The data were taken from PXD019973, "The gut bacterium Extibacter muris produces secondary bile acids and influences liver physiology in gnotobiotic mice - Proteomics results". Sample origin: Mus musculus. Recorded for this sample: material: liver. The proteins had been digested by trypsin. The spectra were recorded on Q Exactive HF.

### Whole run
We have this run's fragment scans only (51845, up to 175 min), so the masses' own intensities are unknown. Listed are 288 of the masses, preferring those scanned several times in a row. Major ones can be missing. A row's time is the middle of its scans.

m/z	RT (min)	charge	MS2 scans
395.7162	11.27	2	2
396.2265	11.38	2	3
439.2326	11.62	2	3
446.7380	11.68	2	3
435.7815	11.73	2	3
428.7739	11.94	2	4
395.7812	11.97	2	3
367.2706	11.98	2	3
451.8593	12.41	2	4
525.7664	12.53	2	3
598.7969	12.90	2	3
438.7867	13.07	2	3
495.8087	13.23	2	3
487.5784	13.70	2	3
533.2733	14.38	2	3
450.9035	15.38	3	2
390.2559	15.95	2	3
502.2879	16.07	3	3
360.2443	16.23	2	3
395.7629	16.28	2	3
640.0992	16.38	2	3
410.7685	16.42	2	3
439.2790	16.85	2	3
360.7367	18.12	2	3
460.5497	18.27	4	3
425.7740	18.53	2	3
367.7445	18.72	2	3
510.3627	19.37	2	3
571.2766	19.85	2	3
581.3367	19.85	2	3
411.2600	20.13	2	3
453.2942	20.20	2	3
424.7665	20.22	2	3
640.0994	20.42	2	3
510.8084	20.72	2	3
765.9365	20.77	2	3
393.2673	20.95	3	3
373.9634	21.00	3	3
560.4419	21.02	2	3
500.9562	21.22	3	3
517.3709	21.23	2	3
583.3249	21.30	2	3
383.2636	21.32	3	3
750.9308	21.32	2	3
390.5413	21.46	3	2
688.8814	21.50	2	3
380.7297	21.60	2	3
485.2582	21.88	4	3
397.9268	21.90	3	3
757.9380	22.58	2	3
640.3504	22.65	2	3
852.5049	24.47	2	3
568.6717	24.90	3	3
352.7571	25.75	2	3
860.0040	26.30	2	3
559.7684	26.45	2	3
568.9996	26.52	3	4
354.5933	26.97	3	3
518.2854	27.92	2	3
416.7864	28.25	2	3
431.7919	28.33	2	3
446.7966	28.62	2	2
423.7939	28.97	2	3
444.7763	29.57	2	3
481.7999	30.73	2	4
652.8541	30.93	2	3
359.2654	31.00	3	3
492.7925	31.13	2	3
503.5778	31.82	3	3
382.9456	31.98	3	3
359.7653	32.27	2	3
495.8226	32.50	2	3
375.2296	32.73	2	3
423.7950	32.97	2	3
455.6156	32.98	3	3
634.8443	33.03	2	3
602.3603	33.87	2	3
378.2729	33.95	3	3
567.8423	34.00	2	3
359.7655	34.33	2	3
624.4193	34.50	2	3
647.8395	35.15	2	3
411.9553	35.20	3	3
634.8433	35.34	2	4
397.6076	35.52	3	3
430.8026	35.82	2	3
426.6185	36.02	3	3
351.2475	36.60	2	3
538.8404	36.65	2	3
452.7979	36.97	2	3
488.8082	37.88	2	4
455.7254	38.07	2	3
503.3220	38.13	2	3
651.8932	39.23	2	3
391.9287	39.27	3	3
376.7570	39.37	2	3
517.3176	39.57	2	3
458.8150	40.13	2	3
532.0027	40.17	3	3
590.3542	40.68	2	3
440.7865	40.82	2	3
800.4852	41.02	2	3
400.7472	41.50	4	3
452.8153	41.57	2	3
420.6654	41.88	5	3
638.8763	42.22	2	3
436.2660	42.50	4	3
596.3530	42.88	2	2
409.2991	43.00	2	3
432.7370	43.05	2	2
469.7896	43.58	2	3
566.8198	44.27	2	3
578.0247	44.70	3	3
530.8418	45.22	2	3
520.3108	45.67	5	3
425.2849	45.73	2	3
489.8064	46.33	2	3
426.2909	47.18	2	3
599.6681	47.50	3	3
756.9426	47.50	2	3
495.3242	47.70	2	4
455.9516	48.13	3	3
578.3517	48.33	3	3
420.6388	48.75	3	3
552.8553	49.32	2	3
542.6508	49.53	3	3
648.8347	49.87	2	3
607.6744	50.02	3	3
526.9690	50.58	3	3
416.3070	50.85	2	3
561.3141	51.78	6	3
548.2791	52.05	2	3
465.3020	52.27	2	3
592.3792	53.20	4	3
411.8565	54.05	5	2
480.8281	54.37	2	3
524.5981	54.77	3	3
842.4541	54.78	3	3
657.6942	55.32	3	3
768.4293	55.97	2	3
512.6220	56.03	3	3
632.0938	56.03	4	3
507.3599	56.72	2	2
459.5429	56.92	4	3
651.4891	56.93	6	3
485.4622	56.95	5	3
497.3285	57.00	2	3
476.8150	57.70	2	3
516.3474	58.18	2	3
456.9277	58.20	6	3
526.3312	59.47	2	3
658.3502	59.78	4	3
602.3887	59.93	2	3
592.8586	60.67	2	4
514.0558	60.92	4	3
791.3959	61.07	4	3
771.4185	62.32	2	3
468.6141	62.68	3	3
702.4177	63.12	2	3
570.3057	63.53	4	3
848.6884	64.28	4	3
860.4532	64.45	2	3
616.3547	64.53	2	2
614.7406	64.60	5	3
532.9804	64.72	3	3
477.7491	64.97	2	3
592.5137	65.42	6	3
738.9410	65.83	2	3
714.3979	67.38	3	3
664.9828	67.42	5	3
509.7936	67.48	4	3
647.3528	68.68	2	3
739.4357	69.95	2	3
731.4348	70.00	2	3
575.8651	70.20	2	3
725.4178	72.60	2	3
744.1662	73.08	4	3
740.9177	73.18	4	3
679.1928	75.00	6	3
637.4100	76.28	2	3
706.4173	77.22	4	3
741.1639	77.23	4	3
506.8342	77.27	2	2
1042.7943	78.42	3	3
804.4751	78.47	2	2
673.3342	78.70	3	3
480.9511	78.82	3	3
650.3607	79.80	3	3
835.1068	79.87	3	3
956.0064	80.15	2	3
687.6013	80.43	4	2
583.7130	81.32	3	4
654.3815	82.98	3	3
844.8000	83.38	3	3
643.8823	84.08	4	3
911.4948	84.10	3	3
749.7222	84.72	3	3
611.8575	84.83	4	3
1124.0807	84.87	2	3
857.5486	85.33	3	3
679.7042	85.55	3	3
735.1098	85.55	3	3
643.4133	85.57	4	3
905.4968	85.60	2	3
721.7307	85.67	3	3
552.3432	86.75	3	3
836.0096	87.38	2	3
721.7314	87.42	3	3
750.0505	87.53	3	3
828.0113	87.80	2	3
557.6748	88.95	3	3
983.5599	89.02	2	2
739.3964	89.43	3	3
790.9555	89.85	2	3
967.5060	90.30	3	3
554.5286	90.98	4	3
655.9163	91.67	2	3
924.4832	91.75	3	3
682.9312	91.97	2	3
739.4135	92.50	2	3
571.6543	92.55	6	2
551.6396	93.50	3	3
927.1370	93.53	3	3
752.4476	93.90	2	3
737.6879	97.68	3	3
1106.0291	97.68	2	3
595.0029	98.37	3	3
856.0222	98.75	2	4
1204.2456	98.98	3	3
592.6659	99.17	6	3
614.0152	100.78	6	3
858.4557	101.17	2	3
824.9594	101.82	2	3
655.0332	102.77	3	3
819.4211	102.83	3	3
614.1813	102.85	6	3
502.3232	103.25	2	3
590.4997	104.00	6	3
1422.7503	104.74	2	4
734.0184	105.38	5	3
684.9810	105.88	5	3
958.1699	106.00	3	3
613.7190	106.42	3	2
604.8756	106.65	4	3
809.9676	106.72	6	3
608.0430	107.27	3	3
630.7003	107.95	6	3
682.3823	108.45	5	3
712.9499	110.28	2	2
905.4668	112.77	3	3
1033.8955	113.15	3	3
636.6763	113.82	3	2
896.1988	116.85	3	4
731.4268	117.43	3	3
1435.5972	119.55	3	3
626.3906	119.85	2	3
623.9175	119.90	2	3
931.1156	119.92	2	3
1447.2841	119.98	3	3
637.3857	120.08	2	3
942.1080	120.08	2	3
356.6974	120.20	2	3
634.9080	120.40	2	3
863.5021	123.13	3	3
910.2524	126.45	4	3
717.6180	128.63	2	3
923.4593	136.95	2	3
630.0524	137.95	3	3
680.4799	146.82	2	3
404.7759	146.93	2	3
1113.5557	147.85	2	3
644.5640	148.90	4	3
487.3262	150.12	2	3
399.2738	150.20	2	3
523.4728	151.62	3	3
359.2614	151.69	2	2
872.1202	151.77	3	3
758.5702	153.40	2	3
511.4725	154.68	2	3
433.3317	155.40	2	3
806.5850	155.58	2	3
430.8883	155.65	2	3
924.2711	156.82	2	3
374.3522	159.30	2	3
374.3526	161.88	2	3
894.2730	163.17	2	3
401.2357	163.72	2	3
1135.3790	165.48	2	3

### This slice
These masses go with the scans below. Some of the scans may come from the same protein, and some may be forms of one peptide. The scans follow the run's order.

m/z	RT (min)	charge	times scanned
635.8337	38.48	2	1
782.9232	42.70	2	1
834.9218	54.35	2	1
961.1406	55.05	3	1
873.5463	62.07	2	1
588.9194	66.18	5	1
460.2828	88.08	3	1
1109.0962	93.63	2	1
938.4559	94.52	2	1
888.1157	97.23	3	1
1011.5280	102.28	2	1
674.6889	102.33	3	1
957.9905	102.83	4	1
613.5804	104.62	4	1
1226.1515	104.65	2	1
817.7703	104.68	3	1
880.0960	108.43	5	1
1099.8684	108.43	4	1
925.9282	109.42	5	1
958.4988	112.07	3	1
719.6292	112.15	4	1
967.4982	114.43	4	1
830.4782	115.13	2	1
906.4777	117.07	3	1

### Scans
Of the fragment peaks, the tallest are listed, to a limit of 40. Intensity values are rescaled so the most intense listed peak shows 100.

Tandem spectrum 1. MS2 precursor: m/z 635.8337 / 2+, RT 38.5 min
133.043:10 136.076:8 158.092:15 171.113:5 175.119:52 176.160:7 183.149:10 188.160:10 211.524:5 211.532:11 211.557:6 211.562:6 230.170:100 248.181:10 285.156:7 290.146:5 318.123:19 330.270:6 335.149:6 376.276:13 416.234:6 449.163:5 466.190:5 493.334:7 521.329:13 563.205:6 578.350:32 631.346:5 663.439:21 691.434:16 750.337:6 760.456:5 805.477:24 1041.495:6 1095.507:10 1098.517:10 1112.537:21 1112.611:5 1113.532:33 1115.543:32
Ions assigned: y1 = 175.12, y2 = 335.15, y3 = 466.19, y6 = 750.34, b2 = 521.33, b3 = 578.35, b4 = 691.43, b5 = 805.48, y1-NH3 = 158.09, y2-NH3 = 318.12, y3-NH3 = 449.16, y4-NH3 = 563.21, a1 = 330.27, a2 = 493.33, a4 = 663.44, internal GLN = 285.16, C(cam) immonium = 133.04, Y immonium = 136.08, cleaved tag = 230.17
Likeliest peptide: [TMT6plex]-KYGLNMC[Carbamidomethyl]R
Chance of being right: 0.45
Lower-ranked matches: K[TMT6plex]YGLNMC[Carbamidomethyl]R (0.40)
Positional isomers that this scan does not fully resolve.

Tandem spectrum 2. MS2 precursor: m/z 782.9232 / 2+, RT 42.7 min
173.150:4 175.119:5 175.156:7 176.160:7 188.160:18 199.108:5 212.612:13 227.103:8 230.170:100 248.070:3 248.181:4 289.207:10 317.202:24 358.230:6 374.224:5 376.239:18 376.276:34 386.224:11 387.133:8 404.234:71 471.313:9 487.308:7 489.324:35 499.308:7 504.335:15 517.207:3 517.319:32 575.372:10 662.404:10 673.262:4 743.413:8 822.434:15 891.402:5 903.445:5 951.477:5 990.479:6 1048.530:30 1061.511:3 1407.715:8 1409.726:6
Ions assigned: y1 = 376.28, y2 = 504.34, y3 = 575.37, y4 = 662.40, y5 = 822.43, y6 = 951.48, y7 = 1048.53, b1 = 317.20, b2 = 404.23, b3 = 517.32, b5 = 743.41, b6 = 903.45, b7 = 990.48, b8 = 1061.51, y2-NH3 = 487.31, b2-H2O = 386.22, b3-H2O = 499.31, a1 = 289.21, a2 = 376.24, a3 = 489.32, internal PE-CO = 199.11, internal PE = 227.10, internal C[Carbamidomethyl]S = 248.07, internal PEC[Carbamidomethyl] = 387.13, internal PEC[Carbamidomethyl]SAQ = 673.26, cleaved tag = 230.17
Likeliest peptide: [TMT6plex]-SSLPEC[Carbamidomethyl]SAQK[TMT6plex]
Chance of being right: 0.99

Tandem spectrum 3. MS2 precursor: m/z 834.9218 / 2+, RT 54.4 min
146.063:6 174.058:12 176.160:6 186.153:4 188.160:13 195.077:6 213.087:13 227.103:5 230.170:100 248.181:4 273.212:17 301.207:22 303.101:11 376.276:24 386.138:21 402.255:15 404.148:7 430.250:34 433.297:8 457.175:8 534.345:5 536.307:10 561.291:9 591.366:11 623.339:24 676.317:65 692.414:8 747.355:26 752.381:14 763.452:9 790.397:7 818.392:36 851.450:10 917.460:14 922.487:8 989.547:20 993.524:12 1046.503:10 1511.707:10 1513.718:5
Ions assigned: y1 = 376.28, y2 = 536.31, y3 = 623.34, y4 = 752.38, y5 = 851.45, y6 = 922.49, y7 = 993.52, b1 = 301.21, b2 = 430.25, b3 = 561.29, b4 = 676.32, b5 = 747.36, b6 = 818.39, b7 = 917.46, b8 = 1046.50, a1 = 273.21, a2 = 402.26, a6 = 790.40, cleaved tag = 230.17
Likeliest peptide: [TMT6plex]-AEMDAAVESC[Carbamidomethyl]K[TMT6plex]
Chance of being right: 0.99

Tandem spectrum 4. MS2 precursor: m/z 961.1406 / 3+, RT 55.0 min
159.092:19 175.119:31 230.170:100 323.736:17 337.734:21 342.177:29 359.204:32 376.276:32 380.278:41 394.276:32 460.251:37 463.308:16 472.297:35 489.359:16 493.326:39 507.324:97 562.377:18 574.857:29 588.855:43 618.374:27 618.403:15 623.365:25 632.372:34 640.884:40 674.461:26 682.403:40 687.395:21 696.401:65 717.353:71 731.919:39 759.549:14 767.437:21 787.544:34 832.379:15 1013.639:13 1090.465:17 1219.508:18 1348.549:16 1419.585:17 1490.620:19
Ions assigned: y1 = 175.12, y3 = 359.20, y4 = 460.25, y6 = 717.35, y7 = 832.38, y9 = 1090.47, y10 = 1219.51, y11 = 1348.55, y12 = 1419.59, y13 = 1490.62, b2 = 674.46, b2^2 = 337.73, b3 = 787.54, b3^2 = 394.28, b5 = 1013.64, b5^2 = 507.32, b6^2 = 588.86, b7^2 = 632.37, b8^2 = 696.40, b9^2 = 731.92, b10^2 = 767.44, y3-NH3 = 342.18, b7-H2O^2 = 623.37, b8-H2O^2 = 687.40, a3 = 759.55, cleaved tag = 230.17
Likeliest peptide: [TMT6plex]-SK[TMT6plex]LPEYSQAAEEEEDQETPSR
Chance of being right: 0.99

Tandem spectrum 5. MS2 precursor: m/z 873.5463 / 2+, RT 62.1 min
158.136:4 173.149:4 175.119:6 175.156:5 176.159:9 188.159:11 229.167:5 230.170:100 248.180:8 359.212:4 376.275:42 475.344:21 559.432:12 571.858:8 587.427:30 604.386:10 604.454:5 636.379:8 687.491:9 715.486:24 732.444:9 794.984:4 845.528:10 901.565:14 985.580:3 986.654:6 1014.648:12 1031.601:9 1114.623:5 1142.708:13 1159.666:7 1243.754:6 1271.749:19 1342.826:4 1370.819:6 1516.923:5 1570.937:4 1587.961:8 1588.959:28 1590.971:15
Ions assigned: y1 = 376.28, y2 = 475.34, y3 = 604.39, y4 = 732.44, y5 = 845.53, y6 = 1031.60, y7 = 1159.67, b1 = 587.43, b2 = 715.49, b3 = 901.57, b4 = 1014.65, b5 = 1142.71, b5^2 = 571.86, b6 = 1271.75, b6^2 = 636.38, b7 = 1370.82, a1 = 559.43, a2 = 687.49, a4 = 986.65, a6 = 1243.75, a7 = 1342.83, cleaved tag = 230.17
Likeliest peptide: [TMT6plex]-K[TMT6plex]QWLQEVK[TMT6plex]
Chance of being right: 0.99

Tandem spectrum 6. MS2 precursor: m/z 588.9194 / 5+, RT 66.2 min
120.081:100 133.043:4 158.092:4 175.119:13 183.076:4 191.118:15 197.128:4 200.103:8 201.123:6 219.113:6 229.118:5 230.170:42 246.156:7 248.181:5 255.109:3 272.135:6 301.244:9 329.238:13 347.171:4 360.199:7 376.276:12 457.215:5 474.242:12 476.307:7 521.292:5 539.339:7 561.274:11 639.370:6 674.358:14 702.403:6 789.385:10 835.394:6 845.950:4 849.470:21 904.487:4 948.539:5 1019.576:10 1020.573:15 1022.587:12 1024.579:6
Ions assigned: y1 = 175.12, y3 = 360.20, y4 = 474.24, y5 = 561.27, y6 = 674.36, y7 = 789.39, y15^2 = 849.47, b2 = 219.11, b3 = 347.17, y1-NH3 = 158.09, y2-NH3 = 272.14, y4-NH3 = 457.22, a2 = 191.12, internal AQ = 200.10, internal LS = 201.12, internal ID = 229.12, F immonium = 120.08, C(cam) immonium = 133.04, cleaved tag = 230.17
Likeliest peptide: FAQLC[Carbamidomethyl]EK[TMT6plex]HGILRENIIDLSNANR
Chance of being right: 0.90

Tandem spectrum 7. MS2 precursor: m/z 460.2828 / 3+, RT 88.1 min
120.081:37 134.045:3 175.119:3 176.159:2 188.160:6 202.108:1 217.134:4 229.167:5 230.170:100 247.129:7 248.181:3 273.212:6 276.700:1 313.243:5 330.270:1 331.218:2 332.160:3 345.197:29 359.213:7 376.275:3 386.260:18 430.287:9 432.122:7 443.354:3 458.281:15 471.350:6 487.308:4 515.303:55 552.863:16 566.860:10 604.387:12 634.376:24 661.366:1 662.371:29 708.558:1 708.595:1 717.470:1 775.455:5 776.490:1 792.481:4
Ions assigned: y1 = 134.05, y2 = 247.13, y3 = 604.39, y4 = 717.47, b1 = 345.20, b2 = 458.28, b3 = 515.30, b4 = 662.37, b5 = 775.46, b6^2 = 566.86, a2 = 430.29, a3 = 487.31, a4 = 634.38, internal IK[TMT6plex]-CO = 443.35, internal IK[TMT6plex] = 471.35, F immonium = 120.08, cleaved tag = 230.17
Likeliest peptide: [TMT6plex]-DIGFIK[TMT6plex]LD
Chance of being right: 0.99

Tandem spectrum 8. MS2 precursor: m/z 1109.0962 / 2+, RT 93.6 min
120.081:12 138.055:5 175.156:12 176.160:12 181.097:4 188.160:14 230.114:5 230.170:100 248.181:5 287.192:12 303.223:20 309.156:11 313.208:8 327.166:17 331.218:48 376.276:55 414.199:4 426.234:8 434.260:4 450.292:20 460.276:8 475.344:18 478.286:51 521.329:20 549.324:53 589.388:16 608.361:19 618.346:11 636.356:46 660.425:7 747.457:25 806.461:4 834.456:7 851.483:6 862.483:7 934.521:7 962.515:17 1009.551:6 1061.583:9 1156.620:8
Ions assigned: y1 = 376.28, y2 = 475.34, y3 = 589.39, y4 = 660.43, y5 = 747.46, y6 = 862.48, y7 = 1009.55, y8 = 1156.62, b1 = 331.22, b2 = 478.29, b3 = 549.32, b4 = 636.36, b6 = 834.46, b7 = 962.52, b8 = 1061.58, b2-H2O = 460.28, b4-H2O = 618.35, a1 = 303.22, a2 = 450.29, a3 = 521.33, a4 = 608.36, a6 = 806.46, a7 = 934.52, internal TQ = 230.11, internal PTQ-H2O = 309.16, internal PTQ = 327.17, internal SPTQ = 414.20, internal PTQV = 426.23, F immonium = 120.08, cleaved tag = 230.17
Likeliest peptide: [TMT6plex]-TFASPTQVFFDSANVK[TMT6plex]
Chance of being right: 0.99

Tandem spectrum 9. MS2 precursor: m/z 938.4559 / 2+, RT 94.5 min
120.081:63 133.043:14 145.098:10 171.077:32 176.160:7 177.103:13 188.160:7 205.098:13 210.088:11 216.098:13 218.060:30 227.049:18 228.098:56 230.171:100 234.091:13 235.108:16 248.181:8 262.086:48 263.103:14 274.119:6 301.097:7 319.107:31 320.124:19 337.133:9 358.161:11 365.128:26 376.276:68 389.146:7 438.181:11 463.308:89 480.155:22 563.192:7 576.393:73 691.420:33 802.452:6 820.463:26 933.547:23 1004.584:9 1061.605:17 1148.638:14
Ions assigned: y1 = 376.28, y2 = 463.31, y3 = 576.39, y4 = 691.42, y5 = 820.46, y6 = 933.55, y7 = 1004.58, y8 = 1061.61, y9 = 1148.64, b2 = 262.09, b3 = 319.11, y5-H2O = 802.45, b3-H2O = 301.10, b5-H2O = 563.19, a2 = 234.09, internal GF-CO = 177.10, internal GF = 205.10, internal SGA = 216.10, internal C[Carbamidomethyl]G = 218.06, internal FS = 235.11, internal FD = 263.10, internal GFD = 320.12, internal LED = 358.16, internal C[Carbamidomethyl]GF = 365.13, internal C[Carbamidomethyl]GFD = 480.16, F immonium = 120.08, C(cam) immonium = 133.04, cleaved tag = 230.17
Likeliest peptide: TC[Carbamidomethyl]GFDFSGALEDISK[TMT6plex]
Chance of being right: 0.99

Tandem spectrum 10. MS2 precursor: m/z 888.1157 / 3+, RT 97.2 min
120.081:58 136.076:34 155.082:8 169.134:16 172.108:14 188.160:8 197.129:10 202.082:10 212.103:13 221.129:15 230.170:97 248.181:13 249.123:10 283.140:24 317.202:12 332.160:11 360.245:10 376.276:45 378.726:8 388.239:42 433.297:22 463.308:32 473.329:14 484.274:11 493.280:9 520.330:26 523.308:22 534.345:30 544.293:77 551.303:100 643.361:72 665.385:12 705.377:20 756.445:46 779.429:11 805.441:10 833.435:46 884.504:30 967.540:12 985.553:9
Ions assigned: y1 = 376.28, y2 = 463.31, y3 = 534.35, y4 = 665.39, y5 = 779.43, b4 = 544.29, b5 = 643.36, b6 = 756.45, b7 = 884.50, b8 = 985.55, b8-H2O = 967.54, internal TF-CO = 221.13, internal TF = 249.12, F immonium = 120.08, cleaved tag = 230.17
Likeliest peptide: [TMT6plex]-AGADVLQTFTFSATEDNMASK[TMT6plex]
Chance of being right: 0.99

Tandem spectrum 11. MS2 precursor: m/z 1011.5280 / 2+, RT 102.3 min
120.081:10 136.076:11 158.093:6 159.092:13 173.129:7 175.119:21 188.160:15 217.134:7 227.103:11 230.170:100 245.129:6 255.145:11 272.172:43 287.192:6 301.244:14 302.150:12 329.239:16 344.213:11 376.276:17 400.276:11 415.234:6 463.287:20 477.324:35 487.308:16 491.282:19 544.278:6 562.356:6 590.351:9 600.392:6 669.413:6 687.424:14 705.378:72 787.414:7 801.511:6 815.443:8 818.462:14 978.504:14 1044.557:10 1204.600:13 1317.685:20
Ions assigned: y1 = 175.12, y2 = 272.17, y7 = 815.44, y8 = 978.50, y10 = 1204.60, y11 = 1317.69, b1 = 287.19, b2 = 344.21, b3 = 491.28, b4 = 590.35, b5 = 705.38, b6 = 818.46, b8 = 1044.56, y1-NH3 = 158.09, y2-NH3 = 255.15, a3 = 463.29, a4 = 562.36, internal PF-CO = 217.13, internal PE = 227.10, internal PF = 245.13, internal PFG = 302.15, internal PFGL = 415.23, internal PFGLE = 544.28, F immonium = 120.08, Y immonium = 136.08, cleaved tag = 230.17
Likeliest peptide: [TMT6plex]-GGFVDLPEYPFGLEPR
Chance of being right: 0.99

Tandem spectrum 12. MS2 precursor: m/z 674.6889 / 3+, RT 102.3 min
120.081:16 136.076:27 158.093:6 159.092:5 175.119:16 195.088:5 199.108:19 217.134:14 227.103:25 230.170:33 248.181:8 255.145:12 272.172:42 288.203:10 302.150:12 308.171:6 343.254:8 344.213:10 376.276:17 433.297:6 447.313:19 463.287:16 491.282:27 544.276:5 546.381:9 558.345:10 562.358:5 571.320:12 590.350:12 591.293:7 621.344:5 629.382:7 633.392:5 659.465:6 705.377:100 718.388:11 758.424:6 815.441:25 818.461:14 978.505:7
The same neutral mass as scan 11, in a different charge state and at about the same time. Shared peaks include that scan's b3, b4, b5, b6, y1, y2, y7 and y8.
Ions assigned: y1 = 175.12, y2 = 272.17, y5 = 571.32, y6 = 718.39, y7 = 815.44, y8 = 978.51, b2 = 344.21, b3 = 491.28, b4 = 590.35, b5 = 705.38, b6 = 818.46, y1-NH3 = 158.09, y2-NH3 = 255.15, a3 = 463.29, a4 = 562.36, internal PE-CO = 199.11, internal PE = 227.10, internal PFG = 302.15, internal PFGLE = 544.28, F immonium = 120.08, Y immonium = 136.08, cleaved tag = 230.17
Likeliest peptide: [TMT6plex]-GGFVDLPEYPFGLEPR
Chance of being right: 0.99

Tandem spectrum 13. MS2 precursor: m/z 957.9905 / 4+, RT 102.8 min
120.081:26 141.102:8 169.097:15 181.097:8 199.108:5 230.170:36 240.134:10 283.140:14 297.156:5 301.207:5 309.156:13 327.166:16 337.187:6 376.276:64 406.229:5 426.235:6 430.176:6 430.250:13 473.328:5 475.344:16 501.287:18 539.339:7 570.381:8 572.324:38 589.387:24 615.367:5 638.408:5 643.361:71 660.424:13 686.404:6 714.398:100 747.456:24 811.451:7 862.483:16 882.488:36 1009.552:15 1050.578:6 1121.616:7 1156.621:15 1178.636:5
Against scan 8, this peptide measures about 1611.76 Da heavier. The peaks in common include scan 8's y1, y2, y3, y4, y5, y6, y7 and y8.
Ions assigned: y1 = 376.28, y2 = 475.34, y3 = 589.39, y4 = 660.42, y5 = 747.46, y6 = 862.48, y7 = 1009.55, y8 = 1156.62, b1 = 301.21, b2 = 430.25, b3 = 501.29, b4 = 572.32, b5 = 643.36, b6 = 714.40, b7 = 811.45, b8 = 882.49, b10 = 1050.58, b11 = 1121.62, b12 = 1178.64, a5 = 615.37, a6 = 686.40, internal AP-CO = 141.10, internal AP = 169.10, internal PT-H2O = 181.10, internal PT = 199.11, internal AAP = 240.13, internal PAAG = 297.16, internal PTQ-H2O = 309.16, internal PTQ = 327.17, internal APAP = 337.19, internal PTQV = 426.24, internal P[Oxidation]GQM = 430.18, F immonium = 120.08, cleaved tag = 230.17
Likeliest peptide: [TMT6plex]-AEAAAAPAPAAGP[Oxidation]GQMSFTFASPTQVFFDSANVK[TMT6plex]
Chance of being right: 0.70
Lower-ranked matches: [TMT6plex]-AEAAAAPAPAAGPGQM[Oxidation]SFTFASPTQVFFDSANVK[TMT6plex] (0.20)
Positional isomers that this scan does not fully resolve.

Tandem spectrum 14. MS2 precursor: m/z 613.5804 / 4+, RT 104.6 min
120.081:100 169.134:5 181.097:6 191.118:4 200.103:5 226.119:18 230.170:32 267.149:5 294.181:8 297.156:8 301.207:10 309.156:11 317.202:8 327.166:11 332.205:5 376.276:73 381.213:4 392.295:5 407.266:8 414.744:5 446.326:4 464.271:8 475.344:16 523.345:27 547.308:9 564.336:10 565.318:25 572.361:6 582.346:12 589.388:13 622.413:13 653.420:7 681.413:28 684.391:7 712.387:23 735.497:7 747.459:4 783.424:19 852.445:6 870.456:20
Relative to scan 8, the neutral mass is about 234.11 Da heavier. Recurring here: scan 8's y1, y2, y3 and y5. Moved by the same mass: that scan's b1 to 565.32 (b3 here), b2 to 712.39 (b4 here), b3 to 783.42 (b5 here), b4 to 870.46 (b6 here).
Ions assigned: y1 = 376.28, y2 = 475.34, y3 = 589.39, y5 = 747.46, b1 = 317.20, b2 = 464.27, b3 = 565.32, b4 = 712.39, b5 = 783.42, b6 = 870.46, y3-NH3 = 572.36, b3-H2O = 547.31, b6-H2O = 852.45, a4 = 684.39, internal PTQ-H2O = 309.16, internal PTQ = 327.17, F immonium = 120.08, cleaved tag = 230.17
Likeliest peptide: [TMT6plex]-SFTFASPTQVFFDSANVK[TMT6plex]
Chance of being right: 0.99

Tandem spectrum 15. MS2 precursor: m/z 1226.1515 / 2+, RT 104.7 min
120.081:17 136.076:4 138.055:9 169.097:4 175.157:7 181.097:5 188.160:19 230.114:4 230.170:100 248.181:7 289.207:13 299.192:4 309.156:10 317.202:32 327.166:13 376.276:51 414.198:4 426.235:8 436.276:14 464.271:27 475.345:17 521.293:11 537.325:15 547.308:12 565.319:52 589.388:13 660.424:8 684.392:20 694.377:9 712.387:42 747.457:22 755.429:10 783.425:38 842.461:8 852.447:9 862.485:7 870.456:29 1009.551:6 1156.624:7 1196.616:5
The same neutral mass as scan 14, at another charge and at about the same time. The peaks in common include scan 14's b3, b4, b5, b6, y1, y2, y3 and y5.
Ions assigned: y1 = 376.28, y2 = 475.35, y3 = 589.39, y4 = 660.42, y5 = 747.46, y6 = 862.49, y7 = 1009.55, y8 = 1156.62, b1 = 317.20, b2 = 464.27, b3 = 565.32, b4 = 712.39, b5 = 783.43, b6 = 870.46, b9 = 1196.62, b3-H2O = 547.31, b4-H2O = 694.38, b6-H2O = 852.45, a1 = 289.21, a2 = 436.28, a3 = 537.33, a4 = 684.39, a5 = 755.43, a6 = 842.46, internal TQ = 230.11, internal PTQ-H2O = 309.16, internal PTQ = 327.17, internal SPTQ = 414.20, internal PTQV = 426.24, F immonium = 120.08, cleaved tag = 230.17
Likeliest peptide: [TMT6plex]-SFTFASPTQVFFDSANVK[TMT6plex]
Chance of being right: 0.99

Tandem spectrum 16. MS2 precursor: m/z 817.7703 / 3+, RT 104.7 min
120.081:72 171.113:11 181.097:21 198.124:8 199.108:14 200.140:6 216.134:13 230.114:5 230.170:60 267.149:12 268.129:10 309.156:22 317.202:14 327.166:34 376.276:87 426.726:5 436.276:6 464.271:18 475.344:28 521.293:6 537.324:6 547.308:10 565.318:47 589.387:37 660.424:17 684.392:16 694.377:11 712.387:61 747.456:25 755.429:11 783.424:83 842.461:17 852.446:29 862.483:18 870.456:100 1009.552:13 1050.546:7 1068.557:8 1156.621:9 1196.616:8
Same neutral mass as scan 15, at another charge and at about the same time. The peaks in common include that scan's y1, y2, y3, y4, y5, y6, y7 and y8.
Ions assigned: y1 = 376.28, y2 = 475.34, y3 = 589.39, y4 = 660.42, y5 = 747.46, y6 = 862.48, y7 = 1009.55, y8 = 1156.62, b1 = 317.20, b2 = 464.27, b3 = 565.32, b4 = 712.39, b5 = 783.42, b6 = 870.46, b8 = 1068.56, b9 = 1196.62, b3-H2O = 547.31, b4-H2O = 694.38, b6-H2O = 852.45, b8-H2O = 1050.55, a2 = 436.28, a3 = 537.32, a4 = 684.39, a5 = 755.43, a6 = 842.46, internal PT-CO = 171.11, internal PT-H2O = 181.10, internal PT = 199.11, internal TQ = 230.11, internal PTQ-H2O = 309.16, internal PTQ = 327.17, F immonium = 120.08, cleaved tag = 230.17
Likeliest peptide: [TMT6plex]-SFTFASPTQVFFDSANVK[TMT6plex]
Chance of being right: 0.99

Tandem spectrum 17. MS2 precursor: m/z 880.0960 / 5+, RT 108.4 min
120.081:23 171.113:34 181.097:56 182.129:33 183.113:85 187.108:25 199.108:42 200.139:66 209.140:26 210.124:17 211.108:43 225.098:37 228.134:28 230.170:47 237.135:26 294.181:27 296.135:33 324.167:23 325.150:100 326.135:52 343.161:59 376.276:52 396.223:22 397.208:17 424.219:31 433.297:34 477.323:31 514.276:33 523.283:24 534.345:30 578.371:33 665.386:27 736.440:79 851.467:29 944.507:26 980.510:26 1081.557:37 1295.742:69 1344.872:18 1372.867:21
Ions assigned: y1 = 376.28, y2 = 477.32, y3 = 578.37, y5 = 736.44, y6 = 851.47, y7 = 980.51, y8 = 1081.56, y22^2 = 1295.74, b2 = 228.13, b3 = 343.16, b2-H2O = 210.12, b2-NH3 = 211.11, b3-H2O = 325.15, b3-NH3 = 326.14, b4-H2O = 424.22, a2 = 200.14, internal GI = 171.11, internal PT-H2O = 181.10, internal PT = 199.11, internal HV-CO = 209.14, internal SH = 225.10, internal HV = 237.14, internal ASH = 296.14, internal SHV = 324.17, F immonium = 120.08, cleaved tag = 230.17
Likeliest peptide: QVDVPTLTGAFGILASHVPTLQVLRPGLVVVHTEDGTTTK[TMT6plex]
Chance of being right: 0.90

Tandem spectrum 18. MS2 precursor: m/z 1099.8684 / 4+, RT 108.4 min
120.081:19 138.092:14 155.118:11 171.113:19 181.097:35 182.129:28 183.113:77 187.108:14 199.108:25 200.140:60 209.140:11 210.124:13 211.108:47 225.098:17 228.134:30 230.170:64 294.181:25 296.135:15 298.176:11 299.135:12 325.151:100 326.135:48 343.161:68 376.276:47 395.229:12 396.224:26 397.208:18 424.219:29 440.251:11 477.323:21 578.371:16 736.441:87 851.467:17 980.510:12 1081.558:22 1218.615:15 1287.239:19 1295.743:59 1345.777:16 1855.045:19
Same neutral mass as scan 17, at another charge and at about the same time. Shared peaks include scan 17's y1, y2, y3, y5, y6, y7, y8 and y22^2.
Ions assigned: y1 = 376.28, y2 = 477.32, y3 = 578.37, y5 = 736.44, y6 = 851.47, y7 = 980.51, y8 = 1081.56, y9 = 1218.62, y22^2 = 1295.74, b2 = 228.13, b3 = 343.16, y22-NH3^2 = 1287.24, b2-H2O = 210.12, b2-NH3 = 211.11, b3-H2O = 325.15, b3-NH3 = 326.14, b4-H2O = 424.22, a2 = 200.14, internal GI = 171.11, internal PT-H2O = 181.10, internal PT = 199.11, internal SH = 225.10, internal ASH = 296.14, internal VPT = 298.18, internal PTLQ = 440.25, F immonium = 120.08, cleaved tag = 230.17
Likeliest peptide: QVDVPTLTGAFGILASHVPTLQVLRPGLVVVHTEDGTTTK[TMT6plex]
Chance of being right: 0.90

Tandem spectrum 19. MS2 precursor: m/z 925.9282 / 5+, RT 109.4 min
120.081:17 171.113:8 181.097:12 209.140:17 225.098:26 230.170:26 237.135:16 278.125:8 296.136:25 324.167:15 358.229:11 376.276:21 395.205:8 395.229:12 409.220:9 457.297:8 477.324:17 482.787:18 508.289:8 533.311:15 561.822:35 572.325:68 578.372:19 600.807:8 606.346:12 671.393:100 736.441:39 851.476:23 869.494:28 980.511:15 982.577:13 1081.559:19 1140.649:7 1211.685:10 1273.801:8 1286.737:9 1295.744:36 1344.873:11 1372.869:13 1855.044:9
Against scan 18, the neutral mass is about 229.16 Da heavier. Recurring here: that scan's y1, y2, y3, y5, y6, y7, y8 and y22^2. Moved by the same mass: that scan's b2 to 457.30, b3 to 572.33.
Ions assigned: y1 = 376.28, y2 = 477.32, y3 = 578.37, y5 = 736.44, y6 = 851.48, y7 = 980.51, y8 = 1081.56, y22^2 = 1295.74, y35^3 = 1286.74, b1 = 358.23, b2 = 457.30, b3 = 572.33, b4 = 671.39, b6 = 869.49, b7 = 982.58, b9 = 1140.65, b10 = 1211.69, y9-H2O^2 = 600.81, internal GI = 171.11, internal HV-CO = 209.14, internal SH = 225.10, internal HV = 237.14, internal ASH-H2O = 278.13, internal ASH = 296.14, internal SHV = 324.17, internal ASHV = 395.21, internal LASH = 409.22, F immonium = 120.08, cleaved tag = 230.17
Likeliest peptide: [TMT6plex]-QVDVPTLTGAFGILASHVPTLQVLRPGLVVVHTEDGTTTK[TMT6plex]
Chance of being right: 0.90

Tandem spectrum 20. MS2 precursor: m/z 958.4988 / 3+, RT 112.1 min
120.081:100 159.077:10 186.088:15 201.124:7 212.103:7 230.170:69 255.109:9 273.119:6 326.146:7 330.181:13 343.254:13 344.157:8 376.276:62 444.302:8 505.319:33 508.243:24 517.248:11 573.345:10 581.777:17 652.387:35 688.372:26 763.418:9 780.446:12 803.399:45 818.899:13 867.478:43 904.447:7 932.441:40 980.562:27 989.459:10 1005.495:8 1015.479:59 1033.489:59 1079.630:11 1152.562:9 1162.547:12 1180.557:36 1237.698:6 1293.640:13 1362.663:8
Ions assigned: y1 = 376.28, y2 = 505.32, y3 = 652.39, y4 = 780.45, y5 = 867.48, y6 = 980.56, y7 = 1079.63, y9 = 1237.70, b1 = 343.25, b2 = 444.30, b3 = 573.35, b4 = 688.37, b5 = 803.40, b6 = 932.44, b7 = 1033.49, b8 = 1180.56, b9 = 1293.64, y4-NH3 = 763.42, b7-H2O = 1015.48, b8-H2O = 1162.55, b10-H2O = 1362.66, a6 = 904.45, a7 = 1005.50, a8 = 1152.56, internal SA = 159.08, internal AN = 186.09, internal LS = 201.12, internal SAN-H2O = 255.11, internal SAN = 273.12, internal SANA = 344.16, F immonium = 120.08, cleaved tag = 230.17
Likeliest peptide: [TMT6plex]-LTEDDETFLSANASAVLSQFEK[TMT6plex]
Chance of being right: 0.99

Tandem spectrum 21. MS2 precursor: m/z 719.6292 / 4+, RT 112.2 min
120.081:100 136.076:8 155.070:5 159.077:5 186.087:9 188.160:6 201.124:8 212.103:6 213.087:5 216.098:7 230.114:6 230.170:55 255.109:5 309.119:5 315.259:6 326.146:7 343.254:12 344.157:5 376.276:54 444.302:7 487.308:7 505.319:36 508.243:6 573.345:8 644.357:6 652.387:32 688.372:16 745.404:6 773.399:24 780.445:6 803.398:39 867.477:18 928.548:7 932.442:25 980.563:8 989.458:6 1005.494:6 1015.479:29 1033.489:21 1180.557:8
Ions assigned: y1 = 376.28, y2 = 505.32, y3 = 652.39, y4 = 780.45, y5 = 867.48, y6 = 980.56, b1 = 343.25, b2 = 444.30, b3 = 573.35, b4 = 688.37, b5 = 803.40, b6 = 932.44, b7 = 1033.49, b8 = 1180.56, y2-H2O = 487.31, b7-H2O = 1015.48, a1 = 315.26, a7 = 1005.49, internal SA = 159.08, internal AN = 186.09, internal LS = 201.12, internal ASA-H2O = 212.10, internal SQ = 216.10, internal ASA = 230.11, internal SANA = 344.16, F immonium = 120.08, cleaved tag = 230.17
Likeliest peptide: [TMT6plex]-LTEDDETFLSANASAVLSQFEK[TMT6plex] selected as M+2
Chance of being right: 0.98

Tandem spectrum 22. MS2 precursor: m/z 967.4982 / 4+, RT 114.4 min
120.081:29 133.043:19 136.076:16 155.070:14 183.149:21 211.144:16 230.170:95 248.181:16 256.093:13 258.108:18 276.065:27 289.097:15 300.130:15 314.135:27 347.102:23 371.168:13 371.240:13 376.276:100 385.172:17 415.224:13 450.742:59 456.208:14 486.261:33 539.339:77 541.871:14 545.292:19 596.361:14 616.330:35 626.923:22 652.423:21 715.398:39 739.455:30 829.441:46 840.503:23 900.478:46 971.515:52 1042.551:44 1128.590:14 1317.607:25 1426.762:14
Ions assigned: y1 = 376.28, y2 = 539.34, y3 = 652.42, y4 = 739.46, y5 = 840.50, y7 = 1128.59, y11 = 1426.76, b2 = 545.29, b3 = 616.33, b4 = 715.40, b5 = 829.44, b6 = 900.48, b7 = 971.52, b8 = 1042.55, b10 = 1317.61, internal QE = 258.11, internal C[Carbamidomethyl]D = 276.07, internal C[Carbamidomethyl]Q = 289.10, internal AC[Carbamidomethyl]D = 347.10, C(cam) immonium = 133.04, Y immonium = 136.08, cleaved tag = 230.17
Likeliest peptide: [TMT6plex]-WEAVNAAAC[Carbamidomethyl]DLAQEVAGGGGALVAGGIC[Carbamidomethyl]QTSLYK[TMT6plex] selected as M+1
Chance of being right: 0.90

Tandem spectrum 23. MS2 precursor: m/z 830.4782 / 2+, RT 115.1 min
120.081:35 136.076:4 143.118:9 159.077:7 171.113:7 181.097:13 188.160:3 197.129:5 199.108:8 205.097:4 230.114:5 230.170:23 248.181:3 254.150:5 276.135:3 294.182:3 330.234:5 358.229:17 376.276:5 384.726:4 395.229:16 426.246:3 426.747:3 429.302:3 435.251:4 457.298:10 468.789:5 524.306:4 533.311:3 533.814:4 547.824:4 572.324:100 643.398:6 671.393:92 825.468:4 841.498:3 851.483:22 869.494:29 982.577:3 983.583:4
Against scan 19, this peptide measures about 2965.66 Da lighter. The peaks in common include scan 19's b1, b2, b3, b4, b6 and b7.
Ions assigned: b1 = 358.23, b2 = 457.30, b3 = 572.32, b4 = 671.39, b6 = 869.49, b7 = 982.58, b6-H2O = 851.48, a1 = 330.23, a2 = 429.30, a4 = 643.40, a6 = 841.50, internal GI-CO = 143.12, internal TG = 159.08, internal GI = 171.11, internal PT-H2O = 181.10, internal VP = 197.13, internal PT = 199.11, internal FG = 205.10, internal TGA = 230.11, internal GAF = 276.14, F immonium = 120.08, cleaved tag = 230.17, b7 13C = 983.58
Likeliest peptide: [TMT6plex]-QVDVPTLTGAFGIL
Chance of being right: 0.75

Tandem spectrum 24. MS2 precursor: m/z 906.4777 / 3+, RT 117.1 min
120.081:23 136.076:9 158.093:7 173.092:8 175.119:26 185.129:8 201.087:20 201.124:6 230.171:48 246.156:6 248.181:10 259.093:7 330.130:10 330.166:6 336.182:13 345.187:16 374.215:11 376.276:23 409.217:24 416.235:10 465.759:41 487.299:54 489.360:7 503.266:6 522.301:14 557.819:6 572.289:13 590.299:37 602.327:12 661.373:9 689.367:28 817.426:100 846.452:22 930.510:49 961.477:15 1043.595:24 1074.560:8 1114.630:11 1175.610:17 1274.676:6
Ions assigned: y1 = 175.12, y2 = 246.16, y4 = 374.22, y5 = 487.30, y6 = 602.33, y8 = 846.45, y9 = 961.48, y10 = 1074.56, y11 = 1175.61, y12 = 1274.68, b2 = 416.24, b3 = 503.27, b4 = 590.30, b5 = 689.37, b6 = 817.43, b7 = 930.51, b8 = 1043.60, b9 = 1114.63, y1-NH3 = 158.09, b4-H2O = 572.29, a5 = 661.37, internal AE-CO = 173.09, internal LA = 185.13, internal AE = 201.09, internal VT = 201.12, internal EE = 259.09, internal AEE = 330.13, internal TLD = 330.17, cleaved tag = 230.17
Likeliest peptide: [TMT6plex]-ADSSVQLLAEEAVTLDMLDLGAAR
Chance of being right: 0.99

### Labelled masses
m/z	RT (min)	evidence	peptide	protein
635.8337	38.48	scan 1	[TMT6plex]-KYGLNMC[Carbamidomethyl]R (site uncertain)	Rps29
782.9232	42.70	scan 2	[TMT6plex]-SSLPEC[Carbamidomethyl]SAQK[TMT6plex]	a variant or close relative of Acin1
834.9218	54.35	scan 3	[TMT6plex]-AEMDAAVESC[Carbamidomethyl]K[TMT6plex]	Aldh6a1
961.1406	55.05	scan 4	[TMT6plex]-SK[TMT6plex]LPEYSQAAEEEEDQETPSR	a variant or close relative of Acin1
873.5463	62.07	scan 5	[TMT6plex]-K[TMT6plex]QWLQEVK[TMT6plex]	Got2
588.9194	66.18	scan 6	FAQLC[Carbamidomethyl]EK[TMT6plex]HGILRENIIDLSNANR	Mup1
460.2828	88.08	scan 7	[TMT6plex]-DIGFIK[TMT6plex]LD	Rps29
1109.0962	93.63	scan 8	[TMT6plex]-TFASPTQVFFDSANVK[TMT6plex]	Atp5f1d
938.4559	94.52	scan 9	TC[Carbamidomethyl]GFDFSGALEDISK[TMT6plex]	Got2
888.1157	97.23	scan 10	[TMT6plex]-AGADVLQTFTFSATEDNMASK[TMT6plex]	Bhmt2
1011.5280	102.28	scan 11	[TMT6plex]-GGFVDLPEYPFGLEPR	Bhmt2
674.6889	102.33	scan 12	[TMT6plex]-GGFVDLPEYPFGLEPR	Bhmt2
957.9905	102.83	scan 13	[TMT6plex]-AEAAAAPAPAAGP[Oxidation]GQMSFTFASPTQVFFDSANVK[TMT6plex] (site uncertain)	Atp5f1d
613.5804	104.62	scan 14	[TMT6plex]-SFTFASPTQVFFDSANVK[TMT6plex]	Atp5f1d
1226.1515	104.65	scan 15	[TMT6plex]-SFTFASPTQVFFDSANVK[TMT6plex]	Atp5f1d
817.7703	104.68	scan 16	[TMT6plex]-SFTFASPTQVFFDSANVK[TMT6plex]	Atp5f1d
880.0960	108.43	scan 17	QVDVPTLTGAFGILASHVPTLQVLRPGLVVVHTEDGTTTK[TMT6plex]	Atp5f1d
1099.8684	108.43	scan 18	QVDVPTLTGAFGILASHVPTLQVLRPGLVVVHTEDGTTTK[TMT6plex]	Atp5f1d
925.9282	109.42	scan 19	[TMT6plex]-QVDVPTLTGAFGILASHVPTLQVLRPGLVVVHTEDGTTTK[TMT6plex]	Atp5f1d
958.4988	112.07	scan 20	[TMT6plex]-LTEDDETFLSANASAVLSQFEK[TMT6plex]	Lzic
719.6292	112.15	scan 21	[TMT6plex]-LTEDDETFLSANASAVLSQFEK[TMT6plex] selected as M+2	Lzic
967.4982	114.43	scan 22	[TMT6plex]-WEAVNAAAC[Carbamidomethyl]DLAQEVAGGGGALVAGGIC[Carbamidomethyl]QTSLYK[TMT6plex] selected as M+1	Bhmt2
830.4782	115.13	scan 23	[TMT6plex]-QVDVPTLTGAFGIL (uncertain)	Atp5f1d, if the peptide is right
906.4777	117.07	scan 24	[TMT6plex]-ADSSVQLLAEEAVTLDMLDLGAAR	Atp5f1d

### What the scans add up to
- Scans 1 and 7: 2 peptides of Small ribosomal subunit protein uS14 (Rps29, P62274). These scans cover residues 33-40 and 49-56 of its 56 residues.
- Scans 2 and 4: 2 peptides of Apoptotic chromatin condensation inducer in the nucleus (Acin1, Q9JIX8) or of its close relatives.
- Scans 5 and 9: 2 peptides of Aspartate aminotransferase, mitochondrial (Got2, P05202). These scans cover residues 186-200 and 338-345 of its 430 residues.
- Scans 8, 13, 14, 15, 16, 17, 18, 19 and 24: 5 peptides of ATP synthase F(1) complex subunit delta, mitochondrial (Atp5f1d, Q9D3D9). These scans cover residues 23-96 and 108-131 of its 168 residues. Scan 23 may belong here too.
- Scans 10, 11, 12 and 22: 3 peptides of S-methylmethionine--homocysteine S-methyltransferase BHMT2 (Bhmt2, Q91WS4). These scans cover residues 66-120 and 250-265 of its 363 residues.